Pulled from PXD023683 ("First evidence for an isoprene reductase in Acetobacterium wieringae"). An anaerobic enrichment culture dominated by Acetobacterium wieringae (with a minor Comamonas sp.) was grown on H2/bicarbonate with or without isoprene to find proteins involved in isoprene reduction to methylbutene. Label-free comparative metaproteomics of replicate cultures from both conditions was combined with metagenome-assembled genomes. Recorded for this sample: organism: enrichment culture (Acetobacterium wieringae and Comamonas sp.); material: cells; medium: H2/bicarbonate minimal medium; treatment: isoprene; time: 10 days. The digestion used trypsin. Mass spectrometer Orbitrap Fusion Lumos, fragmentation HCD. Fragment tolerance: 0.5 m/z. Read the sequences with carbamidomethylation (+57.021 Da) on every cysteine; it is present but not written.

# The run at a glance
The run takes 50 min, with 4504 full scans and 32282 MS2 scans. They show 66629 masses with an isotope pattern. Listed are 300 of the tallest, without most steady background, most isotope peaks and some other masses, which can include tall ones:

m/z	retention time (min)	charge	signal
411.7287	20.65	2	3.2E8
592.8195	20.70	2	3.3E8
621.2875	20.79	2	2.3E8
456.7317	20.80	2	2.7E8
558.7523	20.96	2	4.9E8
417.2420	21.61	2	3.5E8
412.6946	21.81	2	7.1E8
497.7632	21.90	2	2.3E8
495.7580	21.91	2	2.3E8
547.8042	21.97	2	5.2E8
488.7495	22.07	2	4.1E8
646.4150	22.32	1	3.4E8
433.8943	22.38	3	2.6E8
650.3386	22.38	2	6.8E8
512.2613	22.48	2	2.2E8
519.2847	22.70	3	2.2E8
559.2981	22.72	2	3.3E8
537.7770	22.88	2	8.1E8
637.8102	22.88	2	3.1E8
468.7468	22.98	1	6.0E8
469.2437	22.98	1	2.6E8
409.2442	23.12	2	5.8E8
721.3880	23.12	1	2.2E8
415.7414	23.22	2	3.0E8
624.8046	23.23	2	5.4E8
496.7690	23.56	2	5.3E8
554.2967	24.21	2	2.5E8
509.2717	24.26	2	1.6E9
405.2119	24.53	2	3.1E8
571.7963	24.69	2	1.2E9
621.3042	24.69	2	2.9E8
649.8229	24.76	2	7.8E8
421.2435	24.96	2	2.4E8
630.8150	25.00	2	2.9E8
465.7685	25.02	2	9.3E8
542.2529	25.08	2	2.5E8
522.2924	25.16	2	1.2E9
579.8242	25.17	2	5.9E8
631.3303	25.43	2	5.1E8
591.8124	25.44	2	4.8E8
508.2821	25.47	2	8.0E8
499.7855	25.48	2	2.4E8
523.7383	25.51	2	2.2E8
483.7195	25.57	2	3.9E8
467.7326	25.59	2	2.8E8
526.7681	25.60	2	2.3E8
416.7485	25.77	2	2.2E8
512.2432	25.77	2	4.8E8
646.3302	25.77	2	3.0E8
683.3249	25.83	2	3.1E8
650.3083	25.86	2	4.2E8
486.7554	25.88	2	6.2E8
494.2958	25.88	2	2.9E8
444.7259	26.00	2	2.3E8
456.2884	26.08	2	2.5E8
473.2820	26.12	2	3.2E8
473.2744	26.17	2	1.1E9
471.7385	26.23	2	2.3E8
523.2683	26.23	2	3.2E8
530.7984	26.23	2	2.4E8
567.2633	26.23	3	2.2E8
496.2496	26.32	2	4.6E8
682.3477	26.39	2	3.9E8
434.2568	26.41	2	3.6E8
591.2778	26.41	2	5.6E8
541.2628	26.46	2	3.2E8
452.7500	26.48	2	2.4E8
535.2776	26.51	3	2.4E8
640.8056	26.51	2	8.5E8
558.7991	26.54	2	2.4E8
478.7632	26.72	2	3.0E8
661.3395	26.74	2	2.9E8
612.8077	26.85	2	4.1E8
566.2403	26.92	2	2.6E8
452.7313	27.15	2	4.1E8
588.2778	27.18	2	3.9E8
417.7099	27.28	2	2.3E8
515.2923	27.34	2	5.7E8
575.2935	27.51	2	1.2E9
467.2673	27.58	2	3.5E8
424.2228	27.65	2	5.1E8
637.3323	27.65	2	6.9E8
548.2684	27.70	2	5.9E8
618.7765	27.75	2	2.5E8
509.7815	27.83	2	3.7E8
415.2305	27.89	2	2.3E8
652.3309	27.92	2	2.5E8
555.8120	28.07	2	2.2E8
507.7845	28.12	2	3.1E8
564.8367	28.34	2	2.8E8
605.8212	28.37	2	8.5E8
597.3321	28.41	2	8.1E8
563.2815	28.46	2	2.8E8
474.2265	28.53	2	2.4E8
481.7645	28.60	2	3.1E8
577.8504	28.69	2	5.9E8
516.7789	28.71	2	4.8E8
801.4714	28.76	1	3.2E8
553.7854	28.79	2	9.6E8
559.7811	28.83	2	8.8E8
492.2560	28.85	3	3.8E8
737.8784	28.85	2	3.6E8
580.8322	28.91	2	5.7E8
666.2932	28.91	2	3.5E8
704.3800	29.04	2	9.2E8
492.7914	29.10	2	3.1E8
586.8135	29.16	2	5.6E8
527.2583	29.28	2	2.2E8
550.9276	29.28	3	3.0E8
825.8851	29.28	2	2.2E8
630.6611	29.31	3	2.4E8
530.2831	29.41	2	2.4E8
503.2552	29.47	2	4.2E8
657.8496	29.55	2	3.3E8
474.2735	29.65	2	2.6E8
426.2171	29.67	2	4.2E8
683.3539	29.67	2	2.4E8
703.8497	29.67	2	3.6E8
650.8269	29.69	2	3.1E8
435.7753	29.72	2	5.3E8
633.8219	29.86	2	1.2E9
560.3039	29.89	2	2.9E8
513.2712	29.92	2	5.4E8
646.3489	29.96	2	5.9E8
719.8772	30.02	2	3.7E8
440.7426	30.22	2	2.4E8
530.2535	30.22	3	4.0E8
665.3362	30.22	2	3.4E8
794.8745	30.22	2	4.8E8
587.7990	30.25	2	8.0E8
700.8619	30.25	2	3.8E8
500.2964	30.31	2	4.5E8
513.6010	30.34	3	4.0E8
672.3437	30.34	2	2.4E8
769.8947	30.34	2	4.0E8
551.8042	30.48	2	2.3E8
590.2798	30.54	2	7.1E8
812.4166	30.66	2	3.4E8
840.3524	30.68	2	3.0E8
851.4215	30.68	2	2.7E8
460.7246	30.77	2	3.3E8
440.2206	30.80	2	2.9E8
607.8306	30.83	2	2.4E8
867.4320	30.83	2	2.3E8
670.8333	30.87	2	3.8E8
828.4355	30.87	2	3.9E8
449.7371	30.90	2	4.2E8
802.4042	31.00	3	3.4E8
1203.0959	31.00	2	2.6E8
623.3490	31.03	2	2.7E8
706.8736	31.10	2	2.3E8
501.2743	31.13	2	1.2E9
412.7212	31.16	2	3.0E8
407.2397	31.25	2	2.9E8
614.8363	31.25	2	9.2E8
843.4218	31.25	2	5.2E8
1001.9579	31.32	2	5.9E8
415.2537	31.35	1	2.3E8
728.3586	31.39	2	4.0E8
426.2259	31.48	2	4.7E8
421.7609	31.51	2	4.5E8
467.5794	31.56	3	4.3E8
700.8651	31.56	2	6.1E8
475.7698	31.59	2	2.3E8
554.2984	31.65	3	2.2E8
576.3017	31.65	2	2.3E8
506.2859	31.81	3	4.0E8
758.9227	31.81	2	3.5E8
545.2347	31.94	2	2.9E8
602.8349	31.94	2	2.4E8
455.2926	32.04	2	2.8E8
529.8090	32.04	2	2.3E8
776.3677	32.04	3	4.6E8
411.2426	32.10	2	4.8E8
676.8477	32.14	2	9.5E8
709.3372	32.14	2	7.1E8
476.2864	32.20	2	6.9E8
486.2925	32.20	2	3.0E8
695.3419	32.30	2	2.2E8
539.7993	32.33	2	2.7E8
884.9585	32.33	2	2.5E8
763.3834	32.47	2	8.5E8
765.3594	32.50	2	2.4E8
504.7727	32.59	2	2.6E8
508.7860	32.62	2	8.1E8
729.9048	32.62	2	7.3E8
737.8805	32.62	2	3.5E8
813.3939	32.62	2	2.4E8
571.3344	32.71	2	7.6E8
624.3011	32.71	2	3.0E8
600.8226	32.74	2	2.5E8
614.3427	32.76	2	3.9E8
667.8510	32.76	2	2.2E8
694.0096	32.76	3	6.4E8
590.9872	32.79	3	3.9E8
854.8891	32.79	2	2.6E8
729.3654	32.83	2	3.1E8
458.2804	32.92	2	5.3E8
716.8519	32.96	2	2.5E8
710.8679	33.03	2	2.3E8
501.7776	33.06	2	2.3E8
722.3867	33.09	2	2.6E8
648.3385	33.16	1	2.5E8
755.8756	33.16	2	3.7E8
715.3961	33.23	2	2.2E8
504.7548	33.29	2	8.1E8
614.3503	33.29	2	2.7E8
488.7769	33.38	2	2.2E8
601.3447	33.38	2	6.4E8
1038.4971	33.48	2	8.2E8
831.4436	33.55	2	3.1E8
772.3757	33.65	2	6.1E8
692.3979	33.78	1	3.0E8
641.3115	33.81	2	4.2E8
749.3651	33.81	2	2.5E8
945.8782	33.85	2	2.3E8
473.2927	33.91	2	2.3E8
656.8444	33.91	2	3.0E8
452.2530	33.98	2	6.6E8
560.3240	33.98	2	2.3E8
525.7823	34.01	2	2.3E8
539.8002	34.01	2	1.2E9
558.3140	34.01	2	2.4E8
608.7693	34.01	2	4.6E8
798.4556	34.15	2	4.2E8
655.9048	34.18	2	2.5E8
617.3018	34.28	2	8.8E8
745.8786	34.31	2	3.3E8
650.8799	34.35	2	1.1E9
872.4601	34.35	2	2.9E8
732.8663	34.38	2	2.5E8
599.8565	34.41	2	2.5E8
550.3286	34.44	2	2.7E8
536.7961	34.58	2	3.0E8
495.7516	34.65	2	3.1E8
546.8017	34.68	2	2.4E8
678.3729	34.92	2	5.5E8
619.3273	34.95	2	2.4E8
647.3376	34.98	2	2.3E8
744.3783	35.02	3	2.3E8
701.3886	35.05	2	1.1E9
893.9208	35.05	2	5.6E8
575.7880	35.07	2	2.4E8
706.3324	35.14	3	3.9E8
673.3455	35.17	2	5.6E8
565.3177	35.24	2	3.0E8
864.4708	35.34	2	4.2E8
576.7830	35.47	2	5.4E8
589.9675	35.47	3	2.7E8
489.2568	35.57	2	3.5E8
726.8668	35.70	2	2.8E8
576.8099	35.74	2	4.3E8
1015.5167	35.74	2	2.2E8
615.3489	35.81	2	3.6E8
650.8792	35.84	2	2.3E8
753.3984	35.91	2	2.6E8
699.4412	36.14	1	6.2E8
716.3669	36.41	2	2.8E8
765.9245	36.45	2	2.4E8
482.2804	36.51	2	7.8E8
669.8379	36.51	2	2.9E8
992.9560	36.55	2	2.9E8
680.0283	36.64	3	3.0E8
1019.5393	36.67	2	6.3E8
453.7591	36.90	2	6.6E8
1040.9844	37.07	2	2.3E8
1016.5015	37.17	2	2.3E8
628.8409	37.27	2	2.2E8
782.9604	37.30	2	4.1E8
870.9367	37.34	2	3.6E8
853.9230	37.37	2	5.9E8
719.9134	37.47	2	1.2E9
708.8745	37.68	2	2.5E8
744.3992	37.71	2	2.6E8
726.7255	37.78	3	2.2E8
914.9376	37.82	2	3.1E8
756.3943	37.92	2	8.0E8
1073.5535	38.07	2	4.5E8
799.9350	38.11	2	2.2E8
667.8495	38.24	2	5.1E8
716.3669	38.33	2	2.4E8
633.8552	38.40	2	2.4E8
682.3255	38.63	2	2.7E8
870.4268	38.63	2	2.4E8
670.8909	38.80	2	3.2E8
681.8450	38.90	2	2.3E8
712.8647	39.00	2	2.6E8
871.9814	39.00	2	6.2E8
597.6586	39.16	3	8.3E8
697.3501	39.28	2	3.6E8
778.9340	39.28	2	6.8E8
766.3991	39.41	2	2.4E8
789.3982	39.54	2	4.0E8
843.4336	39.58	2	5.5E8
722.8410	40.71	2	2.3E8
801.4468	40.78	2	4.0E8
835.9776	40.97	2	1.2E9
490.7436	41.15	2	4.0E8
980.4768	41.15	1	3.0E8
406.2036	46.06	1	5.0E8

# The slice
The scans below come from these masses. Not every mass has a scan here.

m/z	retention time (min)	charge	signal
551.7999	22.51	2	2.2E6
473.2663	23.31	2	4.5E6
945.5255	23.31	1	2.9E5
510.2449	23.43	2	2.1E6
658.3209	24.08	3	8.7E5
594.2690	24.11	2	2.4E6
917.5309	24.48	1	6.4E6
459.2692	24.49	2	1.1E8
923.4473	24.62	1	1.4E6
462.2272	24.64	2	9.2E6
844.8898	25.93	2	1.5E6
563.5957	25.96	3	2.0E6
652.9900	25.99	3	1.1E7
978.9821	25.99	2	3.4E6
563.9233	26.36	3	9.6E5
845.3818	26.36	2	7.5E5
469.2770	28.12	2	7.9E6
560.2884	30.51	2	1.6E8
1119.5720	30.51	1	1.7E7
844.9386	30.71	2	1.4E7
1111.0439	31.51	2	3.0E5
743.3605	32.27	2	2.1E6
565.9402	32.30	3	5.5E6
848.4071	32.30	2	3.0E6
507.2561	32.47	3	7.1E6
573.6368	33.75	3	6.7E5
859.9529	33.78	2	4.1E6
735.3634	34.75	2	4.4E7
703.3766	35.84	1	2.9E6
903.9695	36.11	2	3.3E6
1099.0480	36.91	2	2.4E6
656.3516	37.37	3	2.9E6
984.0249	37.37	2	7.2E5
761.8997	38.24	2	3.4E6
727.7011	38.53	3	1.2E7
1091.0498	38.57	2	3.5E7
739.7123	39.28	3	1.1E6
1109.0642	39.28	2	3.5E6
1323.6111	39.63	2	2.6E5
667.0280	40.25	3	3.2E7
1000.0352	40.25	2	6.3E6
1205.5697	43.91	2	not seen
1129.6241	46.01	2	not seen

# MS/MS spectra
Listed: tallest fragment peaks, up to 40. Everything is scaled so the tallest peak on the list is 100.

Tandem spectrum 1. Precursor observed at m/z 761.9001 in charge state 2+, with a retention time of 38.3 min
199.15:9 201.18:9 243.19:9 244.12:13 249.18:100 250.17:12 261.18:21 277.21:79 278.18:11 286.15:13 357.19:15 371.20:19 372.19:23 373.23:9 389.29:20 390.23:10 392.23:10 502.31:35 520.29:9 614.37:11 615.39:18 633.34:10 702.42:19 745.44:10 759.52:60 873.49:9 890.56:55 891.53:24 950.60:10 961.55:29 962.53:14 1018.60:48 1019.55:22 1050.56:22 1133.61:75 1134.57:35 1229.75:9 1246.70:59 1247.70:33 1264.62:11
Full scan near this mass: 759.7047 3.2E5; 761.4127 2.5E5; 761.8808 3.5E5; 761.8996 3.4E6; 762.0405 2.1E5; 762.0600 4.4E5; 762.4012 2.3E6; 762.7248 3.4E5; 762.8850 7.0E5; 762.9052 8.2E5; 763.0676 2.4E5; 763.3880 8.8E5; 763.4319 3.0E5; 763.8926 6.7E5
Assigned peaks:
y2 +NK 261.18
y3 +Q 389.29
y4 +L 502.31
y6 +SL 702.42
y7 +G 759.52
y8 +M 890.56
y9 +A 961.55
y10 +G 1018.60
y11 +D 1133.61
y12 +L 1246.70
b2 +LY 277.21
b6 633.34
y2-H2O 243.19
y2-NH3 244.12
y8-NH3 873.49
y12-NH3 1229.75
a2 249.18
y3-H2O or y7-H2O++ 371.20
y3-NH3 or b3-H2O 372.19
y5 or b6-H2O 615.39
y8 iso1 891.53
y9 iso1 962.53
y10 iso1 1019.55
y12 iso1 1247.70
Best match: LYLDGAMGSLLQNK (confidence 99%)

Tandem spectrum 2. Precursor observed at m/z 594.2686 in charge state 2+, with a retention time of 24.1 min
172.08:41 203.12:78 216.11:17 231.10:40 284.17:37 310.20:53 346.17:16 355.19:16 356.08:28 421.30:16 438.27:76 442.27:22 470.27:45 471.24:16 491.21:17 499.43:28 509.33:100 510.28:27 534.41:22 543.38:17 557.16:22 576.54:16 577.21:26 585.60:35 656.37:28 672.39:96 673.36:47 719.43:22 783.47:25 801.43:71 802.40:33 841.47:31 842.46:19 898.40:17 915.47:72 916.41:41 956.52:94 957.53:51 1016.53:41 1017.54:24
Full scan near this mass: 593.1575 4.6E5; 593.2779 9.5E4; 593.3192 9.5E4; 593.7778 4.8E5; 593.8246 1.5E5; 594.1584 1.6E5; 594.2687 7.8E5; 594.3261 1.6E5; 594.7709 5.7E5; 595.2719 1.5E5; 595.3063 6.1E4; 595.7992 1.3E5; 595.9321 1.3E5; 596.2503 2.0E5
Assigned peaks:
y2 +YK 310.20
y4 +GA 438.27
y5 +A 509.33
y6 +Y 672.39
y7 +E 801.43
y8 +N 915.47
y9 +T 1016.53
b2 +GN 172.08
y4-NH3 421.30
y7-H2O 783.47
y8-NH3 898.40
prec-H2O++ 585.60
y5 iso1 510.28
y6 iso1 673.36
y7 iso1 802.40
y8 iso1 916.41
y9 iso1 1017.54
Best match: GNTNEYAGAYK (confidence 99%)

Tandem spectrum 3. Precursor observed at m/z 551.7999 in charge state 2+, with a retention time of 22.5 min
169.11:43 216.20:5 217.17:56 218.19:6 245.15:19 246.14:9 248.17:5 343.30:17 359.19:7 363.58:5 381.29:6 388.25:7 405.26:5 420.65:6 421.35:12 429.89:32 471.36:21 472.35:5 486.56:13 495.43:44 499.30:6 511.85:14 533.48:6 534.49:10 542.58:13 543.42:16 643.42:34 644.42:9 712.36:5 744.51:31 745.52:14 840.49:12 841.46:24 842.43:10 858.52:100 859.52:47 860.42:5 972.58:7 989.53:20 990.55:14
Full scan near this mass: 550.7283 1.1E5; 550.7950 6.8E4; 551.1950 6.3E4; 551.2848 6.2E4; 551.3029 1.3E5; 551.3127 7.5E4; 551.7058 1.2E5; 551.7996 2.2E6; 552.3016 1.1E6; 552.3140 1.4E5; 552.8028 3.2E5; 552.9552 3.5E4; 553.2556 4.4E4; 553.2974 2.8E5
Assigned peaks:
y3 +PVK 343.30
y4 +K 471.36
y6 +GD 643.42
y7 +T 744.51
y8 +N 858.52
y8++ 429.89
y9 +M 989.53
y9++ 495.43
b2 +LM 245.15
b3 +N 359.19
y8-NH3 841.46
y9-NH3 972.58
b5-H2O 499.30
a2 217.17
y8-H2O or b8-NH3 840.49
y4 iso1 472.35
y6 iso1 644.42
y7 iso1 745.52
y8-NH3 iso1 842.43
y8 iso1 859.52
y9 iso1 990.55
Best match: LMNTGDKPVK (confidence 99%)

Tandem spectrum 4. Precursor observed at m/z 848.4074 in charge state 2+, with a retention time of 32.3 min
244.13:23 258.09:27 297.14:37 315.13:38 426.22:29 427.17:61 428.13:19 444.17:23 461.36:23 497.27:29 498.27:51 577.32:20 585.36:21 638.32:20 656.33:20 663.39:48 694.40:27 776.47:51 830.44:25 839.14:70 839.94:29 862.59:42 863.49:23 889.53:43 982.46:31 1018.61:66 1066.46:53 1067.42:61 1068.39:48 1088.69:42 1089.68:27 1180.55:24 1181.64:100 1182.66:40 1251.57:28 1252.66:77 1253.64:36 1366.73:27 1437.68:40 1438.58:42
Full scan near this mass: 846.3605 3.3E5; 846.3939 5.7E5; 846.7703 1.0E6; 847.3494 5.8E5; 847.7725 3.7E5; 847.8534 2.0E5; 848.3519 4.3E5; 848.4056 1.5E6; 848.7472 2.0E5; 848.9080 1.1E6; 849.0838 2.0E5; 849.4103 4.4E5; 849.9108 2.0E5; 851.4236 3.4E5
Assigned peaks:
y4 461.36
y6 +SD 663.39
y7 +L 776.47
y8 +I 889.53
y9 +E 1018.61
y10 +Y 1181.64
y11 +A 1252.66
b3 +EAN 315.13
b4 +E 444.17
b3-H2O 297.14
b4-H2O 426.22
b4-NH3 427.17
b5-H2O 497.27
b5-NH3 498.27
prec-H2O++ 839.14
b4-NH3 iso1 428.13
y10 iso1 1182.66
y11 iso1 1253.64
Best match: EANEAYEILSDADKK (confidence 99%)

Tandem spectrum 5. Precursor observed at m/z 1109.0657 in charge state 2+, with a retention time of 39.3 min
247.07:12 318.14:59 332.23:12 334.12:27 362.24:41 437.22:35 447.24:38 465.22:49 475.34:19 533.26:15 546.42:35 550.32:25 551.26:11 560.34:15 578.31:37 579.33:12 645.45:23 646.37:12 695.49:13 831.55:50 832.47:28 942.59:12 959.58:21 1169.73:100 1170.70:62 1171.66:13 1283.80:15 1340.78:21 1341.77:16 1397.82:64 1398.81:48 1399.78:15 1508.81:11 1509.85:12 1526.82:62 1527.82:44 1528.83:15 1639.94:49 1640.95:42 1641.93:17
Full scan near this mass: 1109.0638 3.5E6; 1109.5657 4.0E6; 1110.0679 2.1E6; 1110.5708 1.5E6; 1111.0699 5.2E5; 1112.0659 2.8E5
Assigned peaks:
y4 362.24
y5 +I 475.34
y6 +A 546.42
y7 +V 645.45
y9 +GE 831.55
y10 +Q 959.58
y12 +PL 1169.73
y13 +N 1283.80
y14 +G 1340.78
y15 +G 1397.82
y16 +E 1526.82
y17 +I 1639.94
b2 +MD 247.07
b3 +A 318.14
b4 +F 465.22
b5 +I 578.31
y10-NH3 942.59
y16-H2O 1508.81
y16-NH3 1509.85
b4-H2O 447.24
b5-H2O 560.34
a4 437.22
a5 550.32
b5 iso1 579.33
y7 iso1 646.37
y9 iso1 832.47
y12 iso1 1170.70
y14 iso1 1341.77
y15 iso1 1398.81
y16 iso1 1527.82
y17 iso1 1640.95
Best match: MDAFIIEGGNPLQGEVAISGAK (confidence 99%)

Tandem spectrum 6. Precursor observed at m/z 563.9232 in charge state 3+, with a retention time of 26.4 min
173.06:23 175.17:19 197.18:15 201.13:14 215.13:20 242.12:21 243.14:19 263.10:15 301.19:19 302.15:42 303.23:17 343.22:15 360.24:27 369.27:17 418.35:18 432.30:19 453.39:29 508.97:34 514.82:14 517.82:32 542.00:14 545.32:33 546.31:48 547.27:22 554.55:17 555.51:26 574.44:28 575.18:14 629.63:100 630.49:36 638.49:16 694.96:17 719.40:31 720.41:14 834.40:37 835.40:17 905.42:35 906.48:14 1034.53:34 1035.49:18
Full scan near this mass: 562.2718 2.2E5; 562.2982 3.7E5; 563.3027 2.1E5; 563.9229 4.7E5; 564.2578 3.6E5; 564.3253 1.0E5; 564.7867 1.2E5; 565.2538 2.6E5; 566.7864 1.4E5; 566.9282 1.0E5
Assigned peaks:
y1 +R 175.17
y2 +K 303.23
y3 +E 432.30
y6 +GDD 719.40
y6++ 360.24
y7 +N[+0.9840] 834.40
y8 +A 905.42
y8++ 453.39
y9 +E 1034.53
y9++ 517.82
y10++ +I 574.44
y11++ +Q 638.49
y12++ +I 694.96
y14+++ +DE 545.32
b2 +GD 173.06
b3 +E 302.15
b10++ 514.82
b12++ +DD 629.63
y6 iso1 720.41
y7 iso1 835.40
y8 iso1 906.48
y9 iso1 1035.49
Best match: GDEIQIEAN[+0.9840]GDDEKR (confidence 98%)

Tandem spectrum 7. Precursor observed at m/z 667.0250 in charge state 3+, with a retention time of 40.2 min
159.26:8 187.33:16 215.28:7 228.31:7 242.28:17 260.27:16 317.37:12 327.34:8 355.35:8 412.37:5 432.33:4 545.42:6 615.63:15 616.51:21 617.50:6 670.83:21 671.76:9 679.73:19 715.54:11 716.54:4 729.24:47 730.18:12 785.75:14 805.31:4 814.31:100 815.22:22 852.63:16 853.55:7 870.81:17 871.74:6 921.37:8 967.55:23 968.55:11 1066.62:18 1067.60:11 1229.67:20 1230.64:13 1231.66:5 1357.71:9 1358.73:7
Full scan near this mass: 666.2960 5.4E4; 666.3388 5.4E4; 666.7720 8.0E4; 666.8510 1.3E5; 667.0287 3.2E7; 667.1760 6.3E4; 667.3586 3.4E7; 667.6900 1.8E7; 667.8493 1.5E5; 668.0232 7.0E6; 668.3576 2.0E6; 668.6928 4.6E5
Assigned peaks:
y3 +AAR 317.37
y4 +D 432.33
y5 +L 545.42
y6 +A 616.51
y7 +V 715.54
y8 +H 852.63
y9 +D 967.55
y10 +V 1066.62
y11 +Y 1229.67
y11++ 615.63
y12 +Q 1357.71
y12++ 679.73
y13++ +V 729.24
y14++ +I 785.75
y15++ +G 814.31
y16++ +I 870.81
y17++ +T 921.37
b2 +SA 159.26
b3 +T 260.27
b4++ +I 187.33
y2-H2O 228.31
y15-H2O++ 805.31
b3-H2O 242.28
b4-H2O 355.35
b5-H2O 412.37
y6 iso1 617.50
y7 iso1 716.54
y8 iso1 853.55
y9 iso1 968.55
y10 iso1 1067.60
y11 iso1 1230.64
y12 iso1 1358.73
Best match: SATIGIVQYVDHVALDAAR (confidence 99%)

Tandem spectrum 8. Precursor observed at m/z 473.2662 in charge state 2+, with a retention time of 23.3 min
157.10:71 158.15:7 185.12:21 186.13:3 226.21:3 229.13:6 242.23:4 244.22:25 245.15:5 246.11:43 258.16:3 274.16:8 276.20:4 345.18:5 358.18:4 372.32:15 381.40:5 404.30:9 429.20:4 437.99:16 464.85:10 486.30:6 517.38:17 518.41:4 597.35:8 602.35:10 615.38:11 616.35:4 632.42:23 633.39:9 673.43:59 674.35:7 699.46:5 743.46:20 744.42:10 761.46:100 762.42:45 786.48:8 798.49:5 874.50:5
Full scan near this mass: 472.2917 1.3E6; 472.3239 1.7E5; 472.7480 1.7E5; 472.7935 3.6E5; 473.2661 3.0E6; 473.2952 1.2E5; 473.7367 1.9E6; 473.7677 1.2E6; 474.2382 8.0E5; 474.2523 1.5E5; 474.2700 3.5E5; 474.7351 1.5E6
Assigned peaks:
y2 +EK 276.20
y3 +K 404.30
y4 +L 517.38
y5 +D 632.42
y6 +E 761.46
y6++ 381.40
y7 +I 874.50
y7++ 437.99
b2 +AI 185.12
b4 +ED 429.20
y2-H2O 258.16
y5-NH3 615.38
y6-H2O 743.46
y6-H2O++ 372.32
a2 157.10
y4 iso1 518.41
y5-NH3 iso1 616.35
y5 iso1 633.39
y6 iso1 762.42
Best match: AIEDLKEK (confidence 99%)

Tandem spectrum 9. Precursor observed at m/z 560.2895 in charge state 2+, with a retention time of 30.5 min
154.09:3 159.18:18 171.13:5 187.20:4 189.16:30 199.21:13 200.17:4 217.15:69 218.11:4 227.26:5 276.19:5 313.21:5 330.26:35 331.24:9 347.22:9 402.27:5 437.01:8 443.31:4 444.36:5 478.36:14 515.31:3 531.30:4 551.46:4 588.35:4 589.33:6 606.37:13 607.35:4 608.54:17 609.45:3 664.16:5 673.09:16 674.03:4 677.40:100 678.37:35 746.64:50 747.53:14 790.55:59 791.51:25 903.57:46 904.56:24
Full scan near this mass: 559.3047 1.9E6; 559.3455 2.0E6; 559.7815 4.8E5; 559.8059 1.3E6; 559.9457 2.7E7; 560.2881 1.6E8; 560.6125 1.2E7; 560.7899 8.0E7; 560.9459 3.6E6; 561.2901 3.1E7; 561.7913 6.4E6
Assigned peaks:
y2 +EK 276.19
y3 +A 347.22
y4 +M 478.36
y5 +Q 606.37
y6 +A 677.40
y7 +I 790.55
y8 +L 903.57
b2 +SE 217.15
b3 +L 330.26
b4 +I 443.31
y5-H2O 588.35
y5-NH3 589.33
b2-H2O 199.21
b3-NH3 313.21
a2 189.16
prec-H2O++ 551.46
y5 iso1 607.35
y6 iso1 678.37
y7 iso1 791.51
y8 iso1 904.56
Best match: SELIAQMAEK (confidence 99%)

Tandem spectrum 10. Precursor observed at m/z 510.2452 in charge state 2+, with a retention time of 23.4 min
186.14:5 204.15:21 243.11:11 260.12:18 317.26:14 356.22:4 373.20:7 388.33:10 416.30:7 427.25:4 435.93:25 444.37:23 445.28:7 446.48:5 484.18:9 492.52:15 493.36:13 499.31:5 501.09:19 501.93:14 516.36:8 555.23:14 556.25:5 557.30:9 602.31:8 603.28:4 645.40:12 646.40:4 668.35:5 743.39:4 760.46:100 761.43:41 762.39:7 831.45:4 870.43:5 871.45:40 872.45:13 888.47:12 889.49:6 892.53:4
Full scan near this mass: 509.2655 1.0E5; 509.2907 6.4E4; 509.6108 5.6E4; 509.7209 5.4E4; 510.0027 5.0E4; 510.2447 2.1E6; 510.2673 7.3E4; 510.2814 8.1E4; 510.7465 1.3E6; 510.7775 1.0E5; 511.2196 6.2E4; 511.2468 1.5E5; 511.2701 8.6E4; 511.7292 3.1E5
Assigned peaks:
b1 +[+43.0058]-C 204.15
b6 760.46
y4-H2O 427.25
b4-H2O 557.30
b6-NH3 743.39
b2 or y3 317.26
b6 iso1 761.43
Best match: [+43.0058]-CLEEQGIK (confidence 85%)

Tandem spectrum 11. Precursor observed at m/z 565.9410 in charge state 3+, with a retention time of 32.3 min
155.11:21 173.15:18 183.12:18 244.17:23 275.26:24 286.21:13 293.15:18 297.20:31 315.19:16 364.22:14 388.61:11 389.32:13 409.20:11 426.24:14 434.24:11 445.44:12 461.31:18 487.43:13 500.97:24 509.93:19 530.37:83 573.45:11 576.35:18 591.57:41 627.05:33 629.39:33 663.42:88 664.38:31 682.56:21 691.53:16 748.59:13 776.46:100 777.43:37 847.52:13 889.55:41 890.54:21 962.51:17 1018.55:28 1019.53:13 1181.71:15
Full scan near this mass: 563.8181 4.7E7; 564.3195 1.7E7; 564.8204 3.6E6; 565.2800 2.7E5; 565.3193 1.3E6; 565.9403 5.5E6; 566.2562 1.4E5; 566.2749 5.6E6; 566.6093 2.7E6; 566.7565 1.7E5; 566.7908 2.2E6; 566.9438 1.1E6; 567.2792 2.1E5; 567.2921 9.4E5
The same neutral mass as scan 4, in a different charge state and at about the same time. Shared peaks include that scan's b3, y4, y6, y7, y8, y9 and y10.
Assigned peaks:
y2 +KK 275.26
y4 +AD 461.31
y5 +D 576.35
y6 +S 663.42
y7 +L 776.46
y8 +I 889.55
y8++ 445.44
y9 +E 1018.55
y9++ 509.93
y10 +Y 1181.71
y10++ 591.57
y11++ +A 627.05
y12++ +E 691.53
y13++ +N 748.59
b3 +EAN 315.19
y9-H2O++ 500.97
y12-H2O++ 682.56
b2-H2O 183.12
b4-H2O 426.24
a2 173.15
b3-H2O or y8+++ 297.20
y7++ or y10-H2O+++ 388.61
y6 iso1 664.38
y7 iso1 777.43
y8 iso1 890.54
y9 iso1 1019.53
Best match: EANEAYEILSDADKK (confidence 99%)

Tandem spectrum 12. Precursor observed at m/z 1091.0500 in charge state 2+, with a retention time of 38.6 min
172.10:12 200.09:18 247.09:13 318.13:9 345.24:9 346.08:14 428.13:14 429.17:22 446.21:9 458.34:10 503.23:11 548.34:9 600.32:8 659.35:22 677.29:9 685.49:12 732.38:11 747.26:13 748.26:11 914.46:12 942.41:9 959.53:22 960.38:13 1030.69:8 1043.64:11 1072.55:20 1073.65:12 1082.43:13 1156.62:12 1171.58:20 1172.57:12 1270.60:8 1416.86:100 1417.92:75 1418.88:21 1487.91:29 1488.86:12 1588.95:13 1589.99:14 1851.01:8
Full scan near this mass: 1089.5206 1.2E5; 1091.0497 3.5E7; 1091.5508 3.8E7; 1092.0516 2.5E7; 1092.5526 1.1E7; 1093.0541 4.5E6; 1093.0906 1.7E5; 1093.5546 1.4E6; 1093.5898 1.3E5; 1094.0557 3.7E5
Assigned peaks:
y3 +VVK 345.24
y4 +I 458.34
y6 +QV 685.49
y8 +ND 914.46
y9 +E 1043.64
y10 +L 1156.62
y12 +PY 1416.86
y13 +A 1487.91
y14 +T 1588.95
y16 +DF 1851.01
b2 +QA 200.09
b4 +MD 446.21
b4-H2O 428.13
b4-NH3 429.17
b6-NH3 677.29
b7-H2O 747.26
a2 172.10
y12 iso1 1417.92
y13 iso1 1488.86
y14 iso1 1589.99
Best match: QAMDFTAPYLENDQVIVVK (confidence 99%)

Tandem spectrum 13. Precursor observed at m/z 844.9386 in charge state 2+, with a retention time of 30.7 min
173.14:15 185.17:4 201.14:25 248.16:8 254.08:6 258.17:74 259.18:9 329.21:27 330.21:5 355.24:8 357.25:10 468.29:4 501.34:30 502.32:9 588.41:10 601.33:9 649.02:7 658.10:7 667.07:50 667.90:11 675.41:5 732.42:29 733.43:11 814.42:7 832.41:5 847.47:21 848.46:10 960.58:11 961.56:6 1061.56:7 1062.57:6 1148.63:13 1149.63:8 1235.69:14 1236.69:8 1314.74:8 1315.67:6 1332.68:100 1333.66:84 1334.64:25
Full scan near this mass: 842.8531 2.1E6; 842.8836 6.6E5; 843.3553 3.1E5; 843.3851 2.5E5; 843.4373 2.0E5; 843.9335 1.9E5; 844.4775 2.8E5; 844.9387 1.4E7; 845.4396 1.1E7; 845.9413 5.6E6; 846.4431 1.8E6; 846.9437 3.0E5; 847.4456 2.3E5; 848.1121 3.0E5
Assigned peaks:
y2 +TK 248.16
y5 +PGV 501.34
y6 +S 588.41
y7 +S 675.41
y8 +G 732.42
y9 +D 847.47
y10 +L 960.58
y11 +T 1061.56
y12 +S 1148.63
y13 +S 1235.69
y14 +P 1332.68
y14++ 667.07
b2 +SL 201.14
b3 +G 258.17
b4 +V 357.25
y14-H2O++ 658.10
a2 173.14
a9 814.42
a4 or y3-H2O 329.21
y5 iso1 502.32
y8 iso1 733.43
y9 iso1 848.46
y10 iso1 961.56
y11 iso1 1062.57
y12 iso1 1149.63
y13 iso1 1236.69
y14 iso1 1333.66
Best match: SLGVPSSTLDGSSPGVTK (confidence 99%)

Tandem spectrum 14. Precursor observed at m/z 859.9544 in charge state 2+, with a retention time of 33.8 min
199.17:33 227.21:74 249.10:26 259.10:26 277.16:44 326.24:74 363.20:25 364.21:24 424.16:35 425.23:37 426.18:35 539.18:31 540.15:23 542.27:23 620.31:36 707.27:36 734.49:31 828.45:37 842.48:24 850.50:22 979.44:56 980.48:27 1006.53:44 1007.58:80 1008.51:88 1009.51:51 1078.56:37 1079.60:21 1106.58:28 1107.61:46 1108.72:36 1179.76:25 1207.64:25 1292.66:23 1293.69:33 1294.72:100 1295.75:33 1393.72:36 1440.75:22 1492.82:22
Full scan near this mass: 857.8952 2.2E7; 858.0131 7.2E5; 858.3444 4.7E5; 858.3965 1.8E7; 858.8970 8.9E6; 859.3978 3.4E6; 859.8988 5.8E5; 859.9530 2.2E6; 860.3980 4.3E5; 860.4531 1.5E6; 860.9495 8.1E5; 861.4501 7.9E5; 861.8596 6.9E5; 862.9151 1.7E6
Assigned peaks:
y5 620.31
y6 +S 707.27
y9 +SNA 979.44
y10 +V 1078.56
y11 +E 1207.64
y12 +S 1294.72
y13 +V 1393.72
y14 +V 1492.82
b2 +II 227.21
b3 +V 326.24
b4 +V 425.23
a2 199.17
y9 iso1 980.48
y10 iso1 1079.60
y12 iso1 1295.75
Best match: IIVVSEVSNASNEMVK (confidence 99%)

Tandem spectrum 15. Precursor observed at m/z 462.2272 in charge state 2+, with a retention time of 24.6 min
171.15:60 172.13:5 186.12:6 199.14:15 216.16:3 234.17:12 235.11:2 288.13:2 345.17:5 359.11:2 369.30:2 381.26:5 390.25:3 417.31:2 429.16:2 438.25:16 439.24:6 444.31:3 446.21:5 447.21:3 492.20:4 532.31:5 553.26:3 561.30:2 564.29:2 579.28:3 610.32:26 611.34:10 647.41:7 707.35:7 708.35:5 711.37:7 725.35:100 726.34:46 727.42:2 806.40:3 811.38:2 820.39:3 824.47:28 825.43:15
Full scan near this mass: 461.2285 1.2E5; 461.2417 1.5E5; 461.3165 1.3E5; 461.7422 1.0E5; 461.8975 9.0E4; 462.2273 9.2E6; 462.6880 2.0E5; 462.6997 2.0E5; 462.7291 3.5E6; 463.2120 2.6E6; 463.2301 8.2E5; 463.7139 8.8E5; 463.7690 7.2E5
Assigned peaks:
y2 +SK 234.17
y3 +F 381.26
y4 +G 438.25
y5 +D 553.26
y6 +G 610.32
y7 +D 725.35
y8 +V 824.47
b2 +VV 199.14
y2-H2O 216.16
y7-H2O 707.35
y8-H2O 806.40
a2 171.15
y4 iso1 439.24
y6 iso1 611.34
y7 iso1 726.34
y8 iso1 825.43
Best match: VVDGDGFSK (confidence 99%)

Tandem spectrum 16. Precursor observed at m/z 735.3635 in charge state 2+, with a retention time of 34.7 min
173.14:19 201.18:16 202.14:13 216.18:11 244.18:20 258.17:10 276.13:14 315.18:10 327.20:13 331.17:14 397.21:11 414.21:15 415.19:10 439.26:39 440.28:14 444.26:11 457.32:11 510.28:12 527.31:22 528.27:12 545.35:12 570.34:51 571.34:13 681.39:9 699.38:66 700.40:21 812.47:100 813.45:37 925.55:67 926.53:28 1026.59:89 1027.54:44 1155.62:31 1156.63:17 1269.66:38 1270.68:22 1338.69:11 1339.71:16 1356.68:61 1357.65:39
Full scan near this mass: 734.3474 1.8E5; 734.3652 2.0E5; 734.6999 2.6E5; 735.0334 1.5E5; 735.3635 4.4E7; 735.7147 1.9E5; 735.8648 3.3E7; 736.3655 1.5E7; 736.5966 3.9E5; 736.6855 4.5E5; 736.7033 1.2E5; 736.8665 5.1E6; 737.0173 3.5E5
Assigned peaks:
y2 +EK 276.13
y3 +Y 439.26
y4 +M 570.34
y5 +E 699.38
y6 +I 812.47
y7 +I 925.55
y8 +T 1026.59
y9 +E 1155.62
y10 +N 1269.66
y11 +S 1356.68
b2 +IS 201.18
b3 +N 315.18
b4 +E 444.26
b5 +T 545.35
y2-H2O 258.17
y5-H2O 681.39
y11-H2O 1338.69
y11-NH3 1339.71
b5-H2O 527.31
a2 173.14
y3 iso1 440.28
y4 iso1 571.34
y5 iso1 700.40
y6 iso1 813.45
y7 iso1 926.53
y8 iso1 1027.54
y9 iso1 1156.63
y10 iso1 1270.68
y11 iso1 1357.65
Best match: ISNETIIEMYEK (confidence 99%)

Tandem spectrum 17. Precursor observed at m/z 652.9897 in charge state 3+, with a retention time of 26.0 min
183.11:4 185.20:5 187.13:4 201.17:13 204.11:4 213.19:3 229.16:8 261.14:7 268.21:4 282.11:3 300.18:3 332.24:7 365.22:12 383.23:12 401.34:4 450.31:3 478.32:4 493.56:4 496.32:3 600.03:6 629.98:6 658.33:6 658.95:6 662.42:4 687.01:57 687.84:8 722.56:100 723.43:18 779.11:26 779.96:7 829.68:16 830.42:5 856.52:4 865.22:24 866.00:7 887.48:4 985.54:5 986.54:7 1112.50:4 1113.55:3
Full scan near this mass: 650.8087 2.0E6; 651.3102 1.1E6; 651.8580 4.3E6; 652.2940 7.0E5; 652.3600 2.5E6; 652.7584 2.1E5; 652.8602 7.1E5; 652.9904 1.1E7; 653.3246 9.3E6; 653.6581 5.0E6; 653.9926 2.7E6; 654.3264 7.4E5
Assigned peaks:
y2 +GK 204.11
y3 +G 261.14
y4 +A 332.24
y7 +MAQ 662.42
y14++ 629.98
y15++ +G 658.33
y16++ +G 687.01
y17++ +A 722.56
y18++ +I 779.11
y19++ +T 829.68
y20++ +A 865.22
b2 +EV 229.16
b3 +A 300.18
y2-NH3 187.13
b3-H2O 282.11
b4-H2O 383.23
b5-H2O 496.32
a2 201.17
Best match: EVATIAGGGGGGRPDMAQAGGK (confidence 99%)

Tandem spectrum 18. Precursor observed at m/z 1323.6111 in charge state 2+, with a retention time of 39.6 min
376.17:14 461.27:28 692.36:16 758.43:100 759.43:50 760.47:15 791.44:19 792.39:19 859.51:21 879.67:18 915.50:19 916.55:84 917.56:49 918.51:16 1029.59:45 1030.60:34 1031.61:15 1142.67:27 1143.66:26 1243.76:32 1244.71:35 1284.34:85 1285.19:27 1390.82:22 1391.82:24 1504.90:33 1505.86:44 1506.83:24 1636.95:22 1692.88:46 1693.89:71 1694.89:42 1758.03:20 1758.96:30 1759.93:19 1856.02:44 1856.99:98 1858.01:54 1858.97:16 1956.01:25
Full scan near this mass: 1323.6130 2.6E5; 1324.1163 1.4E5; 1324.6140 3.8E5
Assigned peaks:
y5 461.27
y8 +PAE 758.43
y9 +T 859.51
y10 +G 916.55
y11 +L 1029.59
y12 +L 1142.67
y13 +T 1243.76
y14 +F 1390.82
y15 +N 1504.90
y17 +GM 1692.88
y18 +Y 1856.02
b3 +MDE 376.17
b6 +TSQ 692.36
b7 +V 791.44
y8 iso1 759.43
y10 iso1 917.56
y11 iso1 1030.60
y14 iso1 1391.82
Best match: MDETSQVYGMNFTLLGTPAEGTAGR (confidence 99%)

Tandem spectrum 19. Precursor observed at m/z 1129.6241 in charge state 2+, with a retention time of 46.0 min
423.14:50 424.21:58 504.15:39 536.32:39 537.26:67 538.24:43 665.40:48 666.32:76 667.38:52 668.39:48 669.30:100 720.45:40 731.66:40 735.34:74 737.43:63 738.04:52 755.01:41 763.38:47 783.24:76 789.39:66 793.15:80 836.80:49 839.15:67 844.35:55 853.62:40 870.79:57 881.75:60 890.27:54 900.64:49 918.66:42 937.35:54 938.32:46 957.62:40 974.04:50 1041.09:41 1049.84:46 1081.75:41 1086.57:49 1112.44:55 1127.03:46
Assigned peaks: nothing assigned
Best match: unassigned

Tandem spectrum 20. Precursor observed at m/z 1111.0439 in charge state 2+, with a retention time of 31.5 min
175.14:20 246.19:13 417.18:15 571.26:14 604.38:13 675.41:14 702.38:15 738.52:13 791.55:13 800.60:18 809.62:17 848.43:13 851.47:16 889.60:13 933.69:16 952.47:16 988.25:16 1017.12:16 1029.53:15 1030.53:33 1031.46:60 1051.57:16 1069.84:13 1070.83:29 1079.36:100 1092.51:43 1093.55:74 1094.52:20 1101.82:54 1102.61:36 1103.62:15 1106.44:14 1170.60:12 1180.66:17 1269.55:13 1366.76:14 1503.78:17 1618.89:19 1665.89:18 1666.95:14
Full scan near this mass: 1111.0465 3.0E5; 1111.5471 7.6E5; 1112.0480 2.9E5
Assigned peaks:
y2 +VK 246.19
y5 +TQE 604.38
y6 +A 675.41
y8 +YN 952.47
y9 +V 1051.57
y10 +E 1180.66
y12 +SV 1366.76
y13 +H 1503.78
y14 +D 1618.89
y18++ 988.25
b11 1170.60
b12 +V 1269.55
b15++ +YNA 809.62
prec-H2O++ 1101.82
Best match: VM[+15.9949]SGVLDHSVEVYNATQEVK (confidence 90%)

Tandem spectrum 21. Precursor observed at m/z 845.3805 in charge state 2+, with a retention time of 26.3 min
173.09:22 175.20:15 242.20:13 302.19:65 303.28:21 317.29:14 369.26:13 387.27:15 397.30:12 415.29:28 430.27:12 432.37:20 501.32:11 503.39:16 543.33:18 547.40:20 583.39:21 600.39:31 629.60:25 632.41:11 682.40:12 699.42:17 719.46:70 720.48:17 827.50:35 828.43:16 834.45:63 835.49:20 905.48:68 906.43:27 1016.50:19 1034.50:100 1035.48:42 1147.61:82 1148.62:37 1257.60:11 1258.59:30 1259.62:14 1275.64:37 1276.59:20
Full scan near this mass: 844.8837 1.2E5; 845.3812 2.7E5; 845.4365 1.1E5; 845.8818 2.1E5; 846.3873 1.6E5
The same neutral mass as scan 6, in a different charge state and at about the same time. Recurring here: scan 6's b3, y1, y2, y3, y6, y7, y8 and y9.
Assigned peaks:
y1 +R 175.20
y2 +K 303.28
y3 +E 432.37
y4 +D 547.40
y6 +GD 719.46
y7 +N[+0.9840] 834.45
y8 +A 905.48
y9 +E 1034.50
y10 +I 1147.61
y11 +Q 1275.64
b2 +GD 173.09
b3 +E 302.19
b4 +I 415.29
b5 +Q 543.33
b12 1258.59
y9-H2O 1016.50
y11-H2O 1257.60
y11-H2O++ 629.60
b4-H2O 397.30
a4 387.27
y6 iso1 720.48
y7 iso1 835.49
y8 iso1 906.43
y9 iso1 1035.48
y10 iso1 1148.62
b12 iso1 1259.62
y11 iso1 1276.59
Best match: GDEIQIEAN[+0.9840]GDDEKR (confidence 98%)

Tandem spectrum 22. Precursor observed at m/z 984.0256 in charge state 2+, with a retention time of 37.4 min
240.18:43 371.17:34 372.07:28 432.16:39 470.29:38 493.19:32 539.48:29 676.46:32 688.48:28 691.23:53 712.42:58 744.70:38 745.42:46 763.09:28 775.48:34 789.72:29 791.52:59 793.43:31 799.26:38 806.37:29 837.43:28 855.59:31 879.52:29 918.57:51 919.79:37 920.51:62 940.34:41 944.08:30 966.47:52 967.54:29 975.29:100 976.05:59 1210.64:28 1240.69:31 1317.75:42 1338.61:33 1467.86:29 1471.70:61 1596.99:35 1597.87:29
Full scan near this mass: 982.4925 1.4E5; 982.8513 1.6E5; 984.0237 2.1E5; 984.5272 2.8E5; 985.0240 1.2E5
Assigned peaks:
y4 432.16
y6 +ML 676.46
y7 +I 789.72
y8 +E 918.57
y11 +EYK 1338.61
y12 +E 1467.86
y13 +E 1596.99
y13++ 799.26
y14++ +I 855.59
b3 +EKI 371.17
b2-H2O 240.18
prec-H2O++ 975.29
y13 iso1 1597.87
Best match: EKIEEEYKEIMLTIAK (confidence 98%)

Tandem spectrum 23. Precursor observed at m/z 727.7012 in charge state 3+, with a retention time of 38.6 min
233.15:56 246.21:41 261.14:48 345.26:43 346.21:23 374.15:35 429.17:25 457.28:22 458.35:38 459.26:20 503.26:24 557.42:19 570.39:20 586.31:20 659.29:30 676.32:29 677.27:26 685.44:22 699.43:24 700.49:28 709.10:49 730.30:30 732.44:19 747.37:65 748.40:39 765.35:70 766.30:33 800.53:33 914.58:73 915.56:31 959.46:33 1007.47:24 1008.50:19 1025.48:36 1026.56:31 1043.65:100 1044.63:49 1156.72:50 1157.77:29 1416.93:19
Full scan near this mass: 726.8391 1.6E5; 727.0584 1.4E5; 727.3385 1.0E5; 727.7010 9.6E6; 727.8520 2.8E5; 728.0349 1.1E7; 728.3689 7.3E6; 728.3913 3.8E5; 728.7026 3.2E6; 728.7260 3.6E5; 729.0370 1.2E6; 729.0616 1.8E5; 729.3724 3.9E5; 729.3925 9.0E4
Same neutral mass as scan 12, in a different charge state and at about the same time. Recurring here: scan 12's y3, y4, y6, y8, y9, y10 and y12.
Assigned peaks:
y2 +VK 246.21
y3 +V 345.26
y4 +I 458.35
y5 +V 557.42
y6 +Q 685.44
y7 +D 800.53
y8 +N 914.58
y9 +E 1043.65
y10 +L 1156.72
y12 +PY 1416.93
y12++ 709.10
b7 765.35
b9 +PY 1025.48
b4-NH3 429.17
b6-H2O 676.32
b7-H2O 747.37
b9-H2O 1007.47
b17-H2O++ 959.46
b7-H2O iso1 748.40
b7 iso1 766.30
y8 iso1 915.56
b9-H2O iso1 1008.50
y9 iso1 1044.63
y10 iso1 1157.77
Best match: QAMDFTAPYLENDQVIVVK (confidence 99%)

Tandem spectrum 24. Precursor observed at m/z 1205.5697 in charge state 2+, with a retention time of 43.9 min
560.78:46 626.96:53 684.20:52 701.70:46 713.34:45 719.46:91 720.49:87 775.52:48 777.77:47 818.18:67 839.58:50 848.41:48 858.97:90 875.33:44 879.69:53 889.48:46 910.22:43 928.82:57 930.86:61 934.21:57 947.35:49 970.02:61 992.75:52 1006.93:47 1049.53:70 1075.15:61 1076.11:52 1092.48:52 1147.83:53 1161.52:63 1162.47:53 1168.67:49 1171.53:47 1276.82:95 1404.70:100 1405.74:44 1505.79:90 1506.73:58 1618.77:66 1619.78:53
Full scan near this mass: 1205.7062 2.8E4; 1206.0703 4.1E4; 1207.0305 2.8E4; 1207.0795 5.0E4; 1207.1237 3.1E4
Assigned peaks:
y6 719.46
y10 1161.52
y11 +D 1276.82
y12 +Q 1404.70
y13 +T 1505.79
y14 +L 1618.77
y16++ +AE 910.22
y10 iso1 1162.47
y12 iso1 1405.74
y13 iso1 1506.73
y14 iso1 1619.78
Best match: AFEDEAELTQDIETVTDNLTR (confidence 80%)

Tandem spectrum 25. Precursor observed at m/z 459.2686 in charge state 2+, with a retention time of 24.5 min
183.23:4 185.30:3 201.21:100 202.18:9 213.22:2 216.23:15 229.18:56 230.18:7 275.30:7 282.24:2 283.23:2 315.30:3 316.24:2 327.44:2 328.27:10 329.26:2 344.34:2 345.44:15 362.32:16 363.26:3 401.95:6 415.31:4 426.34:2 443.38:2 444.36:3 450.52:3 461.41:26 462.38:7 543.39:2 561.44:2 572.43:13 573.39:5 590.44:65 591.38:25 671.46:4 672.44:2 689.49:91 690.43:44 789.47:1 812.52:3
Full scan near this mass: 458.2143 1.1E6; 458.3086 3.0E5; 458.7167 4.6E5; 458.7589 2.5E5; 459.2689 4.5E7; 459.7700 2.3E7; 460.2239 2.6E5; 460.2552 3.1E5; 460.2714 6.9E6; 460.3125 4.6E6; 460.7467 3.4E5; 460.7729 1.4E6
Assigned peaks:
y2 +KK 275.30
y3 +S 362.32
y4 +V 461.41
y5 +E 590.44
y6 +V 689.49
y6++ 345.44
y7++ +L 401.95
b2 +DL 229.18
b3 +V 328.27
y3-H2O 344.34
y4-H2O 443.38
y4-NH3 444.36
y5-H2O 572.43
y6-H2O 671.46
a2 201.21
prec-H2O++ 450.52
y3 iso1 363.26
y4 iso1 462.38
y5 iso1 591.38
y6 iso1 690.43
Best match: DLVEVSKK (confidence 99%)

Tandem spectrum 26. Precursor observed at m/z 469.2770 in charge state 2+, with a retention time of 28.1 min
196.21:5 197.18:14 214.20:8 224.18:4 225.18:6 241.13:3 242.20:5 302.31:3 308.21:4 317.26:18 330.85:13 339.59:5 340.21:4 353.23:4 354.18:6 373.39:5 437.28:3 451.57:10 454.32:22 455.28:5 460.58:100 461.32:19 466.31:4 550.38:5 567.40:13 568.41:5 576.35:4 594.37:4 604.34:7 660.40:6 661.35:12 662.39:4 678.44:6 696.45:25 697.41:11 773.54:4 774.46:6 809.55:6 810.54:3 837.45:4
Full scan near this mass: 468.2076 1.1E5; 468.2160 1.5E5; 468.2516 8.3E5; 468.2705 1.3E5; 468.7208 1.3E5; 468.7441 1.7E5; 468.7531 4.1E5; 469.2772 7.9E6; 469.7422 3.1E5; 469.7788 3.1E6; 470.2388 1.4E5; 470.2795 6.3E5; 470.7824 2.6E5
Assigned peaks:
y3 +GLK 317.26
y4 +H 454.32
y5 +I 567.40
y6 +E 696.45
y7 +L 809.55
y4-NH3 437.28
y5-NH3 550.38
b2-H2O 224.18
b2-NH3 225.18
b3-H2O 353.23
b3-NH3 354.18
b4-H2O 466.31
b5-NH3 604.34
b6-H2O 660.40
b6-NH3 661.35
b6-H2O++ 330.85
b7-H2O 773.54
b7-NH3 774.46
a2 214.20
prec-H2O++ 460.58
y4 iso1 455.28
y5 iso1 568.41
b6-NH3 iso1 662.39
y6 iso1 697.41
y7 iso1 810.54
Best match: QLEIHGLK (confidence 98%)

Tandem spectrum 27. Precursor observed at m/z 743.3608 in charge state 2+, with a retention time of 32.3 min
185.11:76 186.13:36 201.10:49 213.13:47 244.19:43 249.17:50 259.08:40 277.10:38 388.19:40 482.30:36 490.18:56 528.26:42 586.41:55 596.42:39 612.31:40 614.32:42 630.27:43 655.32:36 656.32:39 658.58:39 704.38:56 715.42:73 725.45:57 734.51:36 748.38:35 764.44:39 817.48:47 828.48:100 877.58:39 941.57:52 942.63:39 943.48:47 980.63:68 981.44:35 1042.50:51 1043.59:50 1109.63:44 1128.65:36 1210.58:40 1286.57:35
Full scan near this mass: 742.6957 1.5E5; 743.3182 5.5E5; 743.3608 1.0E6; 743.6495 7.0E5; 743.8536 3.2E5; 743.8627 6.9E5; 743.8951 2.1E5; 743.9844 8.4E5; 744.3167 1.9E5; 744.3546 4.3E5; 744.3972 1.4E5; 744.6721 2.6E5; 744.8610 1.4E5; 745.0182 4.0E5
Compared with scan 16, the neutral mass is about 15.99 Da heavier. Shared peaks include that scan's b2. Shifted by that mass: that scan's y4 to 586.41, y5 to 715.42, y6 to 828.48, y7 to 941.57, y8 to 1042.50.
Assigned peaks:
y4 586.41
y5 +E 715.42
y6 +I 828.48
y7 +I 941.57
y8 +T 1042.50
b2 +IS 201.10
b6 658.58
b10 1210.58
b5-NH3 528.26
prec-H2O++ 734.51
y7 iso1 942.63
Best match: ISNETIIEM[+15.9949]YEK (confidence 99%)

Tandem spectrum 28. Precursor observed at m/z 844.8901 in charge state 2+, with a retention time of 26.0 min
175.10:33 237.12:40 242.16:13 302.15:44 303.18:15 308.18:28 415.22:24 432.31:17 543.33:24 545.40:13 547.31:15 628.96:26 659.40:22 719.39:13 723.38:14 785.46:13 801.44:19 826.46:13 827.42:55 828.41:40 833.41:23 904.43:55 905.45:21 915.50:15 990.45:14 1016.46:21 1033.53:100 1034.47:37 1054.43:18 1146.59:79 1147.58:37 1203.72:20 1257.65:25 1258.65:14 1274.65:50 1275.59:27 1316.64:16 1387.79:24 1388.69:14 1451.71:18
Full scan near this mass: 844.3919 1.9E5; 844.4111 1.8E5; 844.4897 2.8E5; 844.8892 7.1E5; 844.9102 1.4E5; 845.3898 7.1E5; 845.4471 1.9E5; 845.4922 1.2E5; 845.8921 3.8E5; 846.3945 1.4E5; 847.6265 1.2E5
Compared with scan 21, the neutral mass is about 0.98 Da lighter. Shared peaks include that scan's b3, b4, b5, y1, y3, y4 and y6.
Assigned peaks:
y1 +R 175.10
y3 +EK 432.31
y4 +D 547.31
y6 +GD 719.39
y7 +N 833.41
y8 +A 904.43
y9 +E 1033.53
y10 +I 1146.59
y11 +Q 1274.65
y12 +I 1387.79
b3 +GDE 302.15
b4 +I 415.22
b5 +Q 543.33
b7 +IE 785.46
y9-NH3 1016.46
y11-H2O++ 628.96
b12 or y11-NH3 1257.65
y8 iso1 905.45
y9 iso1 1034.47
y10 iso1 1147.58
y11 iso1 1275.59
y12 iso1 1388.69
Best match: GDEIQIEANGDDEKR (confidence 99%)

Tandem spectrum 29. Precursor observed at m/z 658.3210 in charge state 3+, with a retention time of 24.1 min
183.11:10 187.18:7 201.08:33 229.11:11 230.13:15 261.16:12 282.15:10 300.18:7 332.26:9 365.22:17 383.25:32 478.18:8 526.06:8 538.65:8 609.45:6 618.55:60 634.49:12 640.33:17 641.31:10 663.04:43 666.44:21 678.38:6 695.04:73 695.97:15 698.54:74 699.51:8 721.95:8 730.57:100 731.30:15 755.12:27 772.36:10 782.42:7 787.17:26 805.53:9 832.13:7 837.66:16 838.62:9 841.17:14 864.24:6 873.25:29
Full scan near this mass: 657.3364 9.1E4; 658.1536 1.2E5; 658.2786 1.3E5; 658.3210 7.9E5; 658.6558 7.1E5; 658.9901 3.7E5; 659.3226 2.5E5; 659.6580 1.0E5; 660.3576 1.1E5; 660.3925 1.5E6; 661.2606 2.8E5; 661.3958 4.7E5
Compared with scan 17, the neutral mass is about 15.99 Da heavier. Shared peaks include scan 17's b2, b3, y3 and y4. Shifted by that mass, divided by the ion's charge: that scan's y7 to 678.38, y15++ to 666.44, y16++ to 695.04, y17++ to 730.57, y18++ to 787.17.
Assigned peaks:
y3 +GGK 261.16
y4 +A 332.26
y7 +M[+15.9949]AQ 678.38
y13++ 609.45
y15++ +GG 666.44
y16++ +G 695.04
y17++ +A 730.57
y18++ +I 787.17
y19++ +T 837.66
b2 +EV 229.11
b3 +A 300.18
y2-NH3 187.18
b3-H2O 282.15
b4-H2O 383.25
a2 201.08
y20++ or y9-NH3 873.25
Best match: EVATIAGGGGGGRPDM[+15.9949]AQAGGK (confidence 99%)

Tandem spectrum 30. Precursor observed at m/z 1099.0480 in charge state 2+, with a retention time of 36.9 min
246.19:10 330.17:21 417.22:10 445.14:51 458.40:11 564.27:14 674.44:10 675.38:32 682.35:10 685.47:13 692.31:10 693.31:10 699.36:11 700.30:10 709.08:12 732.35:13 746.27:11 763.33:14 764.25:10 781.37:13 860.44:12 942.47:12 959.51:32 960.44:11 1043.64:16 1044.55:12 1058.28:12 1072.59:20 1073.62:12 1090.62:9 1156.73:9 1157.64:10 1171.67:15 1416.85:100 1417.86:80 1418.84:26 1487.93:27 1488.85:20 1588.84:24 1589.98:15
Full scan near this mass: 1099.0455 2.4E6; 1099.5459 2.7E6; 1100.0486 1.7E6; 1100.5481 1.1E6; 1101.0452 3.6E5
Compared with scan 12, this peptide measures about 16.00 Da heavier. Recurring here: scan 12's y4, y6, y9, y10, y12, y13 and y14.
Assigned peaks:
y2 +VK 246.19
y4 +IV 458.40
y6 +QV 685.47
y9 +END 1043.64
y10 +L 1156.73
y12 +PY 1416.85
y12++ 709.08
y13 +A 1487.93
y14 +T 1588.84
b7 781.37
b3-NH3 330.17
b4-NH3 445.14
b6-H2O 692.31
b6-NH3 693.31
b7-H2O 763.33
b8-H2O 860.44
a6 682.35
y9 iso1 1044.55
y12 iso1 1417.86
y13 iso1 1488.85
y14 iso1 1589.98
Best match: QAM[+15.9949]DFTAPYLENDQVIVVK (confidence 90%)

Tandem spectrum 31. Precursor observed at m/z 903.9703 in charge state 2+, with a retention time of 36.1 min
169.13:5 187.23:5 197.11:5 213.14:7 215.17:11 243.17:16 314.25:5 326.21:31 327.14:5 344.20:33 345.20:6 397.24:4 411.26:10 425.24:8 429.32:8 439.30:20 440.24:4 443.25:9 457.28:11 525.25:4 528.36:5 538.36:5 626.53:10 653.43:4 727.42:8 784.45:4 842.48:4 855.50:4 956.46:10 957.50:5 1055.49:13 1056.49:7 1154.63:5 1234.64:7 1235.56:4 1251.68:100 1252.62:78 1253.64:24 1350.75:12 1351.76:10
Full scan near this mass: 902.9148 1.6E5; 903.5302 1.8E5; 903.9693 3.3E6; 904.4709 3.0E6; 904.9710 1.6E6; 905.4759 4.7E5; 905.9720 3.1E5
Assigned peaks:
y3 +SYK 397.24
y6 +QMA 727.42
y7 +D 842.48
y8 +N 956.46
y9 +V 1055.49
y10 +V 1154.63
y11 +P 1251.68
y11++ 626.53
y12 +V 1350.75
b2 +LE 243.17
b3 +T 344.20
b4 +I 457.28
b6 +VP 653.43
y11-NH3 1234.64
b3-H2O 326.21
b4-H2O 439.30
b5-H2O 538.36
a2 215.17
a4 429.32
y8 iso1 957.50
y9 iso1 1056.49
y11-NH3 iso1 1235.56
y11 iso1 1252.62
y12 iso1 1351.76
Best match: LETIVPVVNDQMASYK (confidence 99%)

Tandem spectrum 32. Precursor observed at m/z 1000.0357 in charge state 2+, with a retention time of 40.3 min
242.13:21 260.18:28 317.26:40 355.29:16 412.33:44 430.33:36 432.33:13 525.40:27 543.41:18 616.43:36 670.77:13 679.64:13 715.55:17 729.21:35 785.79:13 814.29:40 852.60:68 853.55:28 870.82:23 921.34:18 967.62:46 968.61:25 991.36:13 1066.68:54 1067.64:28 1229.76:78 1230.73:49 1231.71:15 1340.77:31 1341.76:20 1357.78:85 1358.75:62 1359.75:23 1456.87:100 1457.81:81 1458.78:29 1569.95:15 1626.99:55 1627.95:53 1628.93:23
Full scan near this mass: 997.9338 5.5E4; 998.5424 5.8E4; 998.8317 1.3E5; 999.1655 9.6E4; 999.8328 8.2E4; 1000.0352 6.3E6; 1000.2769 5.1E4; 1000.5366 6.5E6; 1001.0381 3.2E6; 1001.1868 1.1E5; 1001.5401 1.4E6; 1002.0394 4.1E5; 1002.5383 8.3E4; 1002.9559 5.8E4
The same neutral mass as scan 7, in a different charge state and at about the same time. Recurring here: that scan's y11, y12, y12++, y13++, y14++, y15++, y16++ and y17++.
Assigned peaks:
y3 +AAR 317.26
y4 +D 432.33
y6 +AL 616.43
y7 +V 715.55
y8 +H 852.60
y9 +D 967.62
y10 +V 1066.68
y11 +Y 1229.76
y12 +Q 1357.78
y12++ 679.64
y13 +V 1456.87
y13++ 729.21
y14 +I 1569.95
y14++ 785.79
y15 +G 1626.99
y15++ 814.29
y16++ +I 870.82
y17++ +T 921.34
b3 +SAT 260.18
b5 +IG 430.33
b6 +I 543.41
y12-NH3 1340.77
b3-H2O 242.13
b4-H2O 355.29
b5-H2O 412.33
b6-H2O 525.40
prec-H2O++ 991.36
y8 iso1 853.55
y9 iso1 968.61
y10 iso1 1067.64
y11 iso1 1230.73
y12-NH3 iso1 1341.76
y12 iso1 1358.75
y13 iso1 1457.81
y15 iso1 1627.95
Best match: SATIGIVQYVDHVALDAAR (confidence 99%)

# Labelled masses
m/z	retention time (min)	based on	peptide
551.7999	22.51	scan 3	LMNTGDKPVK
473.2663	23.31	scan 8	AIEDLKEK
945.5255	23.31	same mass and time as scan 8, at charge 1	AIEDLKEK
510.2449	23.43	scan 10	[+43.0058]-CLEEQGIK
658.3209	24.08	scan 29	EVATIAGGGGGGRPDM[+15.9949]AQAGGK
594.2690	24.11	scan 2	GNTNEYAGAYK
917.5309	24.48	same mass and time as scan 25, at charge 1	DLVEVSKK
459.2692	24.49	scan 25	DLVEVSKK
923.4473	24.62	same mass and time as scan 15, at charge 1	VVDGDGFSK
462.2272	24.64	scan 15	VVDGDGFSK
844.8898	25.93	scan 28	GDEIQIEANGDDEKR
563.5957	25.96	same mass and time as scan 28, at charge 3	GDEIQIEANGDDEKR
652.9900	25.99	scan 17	EVATIAGGGGGGRPDMAQAGGK
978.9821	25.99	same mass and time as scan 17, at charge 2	EVATIAGGGGGGRPDMAQAGGK
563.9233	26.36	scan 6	GDEIQIEAN[+0.9840]GDDEKR
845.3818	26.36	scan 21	GDEIQIEAN[+0.9840]GDDEKR
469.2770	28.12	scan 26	QLEIHGLK
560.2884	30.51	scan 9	SELIAQMAEK
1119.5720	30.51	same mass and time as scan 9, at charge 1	SELIAQMAEK
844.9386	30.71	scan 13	SLGVPSSTLDGSSPGVTK
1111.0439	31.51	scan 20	VM[+15.9949]SGVLDHSVEVYNATQEVK
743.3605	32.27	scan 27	ISNETIIEM[+15.9949]YEK
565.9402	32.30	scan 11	EANEAYEILSDADKK
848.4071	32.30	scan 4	EANEAYEILSDADKK
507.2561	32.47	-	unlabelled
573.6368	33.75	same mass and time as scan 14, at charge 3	IIVVSEVSNASNEMVK
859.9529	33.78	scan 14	IIVVSEVSNASNEMVK
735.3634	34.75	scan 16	ISNETIIEMYEK
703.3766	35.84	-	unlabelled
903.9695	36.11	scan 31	LETIVPVVNDQMASYK
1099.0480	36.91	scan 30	QAM[+15.9949]DFTAPYLENDQVIVVK
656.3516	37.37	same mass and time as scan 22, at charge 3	EKIEEEYKEIMLTIAK
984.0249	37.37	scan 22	EKIEEEYKEIMLTIAK
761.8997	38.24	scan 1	LYLDGAMGSLLQNK
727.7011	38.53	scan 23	QAMDFTAPYLENDQVIVVK
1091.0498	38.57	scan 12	QAMDFTAPYLENDQVIVVK
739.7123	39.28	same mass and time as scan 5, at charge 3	MDAFIIEGGNPLQGEVAISGAK
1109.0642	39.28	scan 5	MDAFIIEGGNPLQGEVAISGAK
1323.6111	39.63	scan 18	MDETSQVYGMNFTLLGTPAEGTAGR
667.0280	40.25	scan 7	SATIGIVQYVDHVALDAAR
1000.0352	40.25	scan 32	SATIGIVQYVDHVALDAAR
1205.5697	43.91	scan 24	AFEDEAELTQDIETVTDNLTR (uncertain)
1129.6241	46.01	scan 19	unlabelled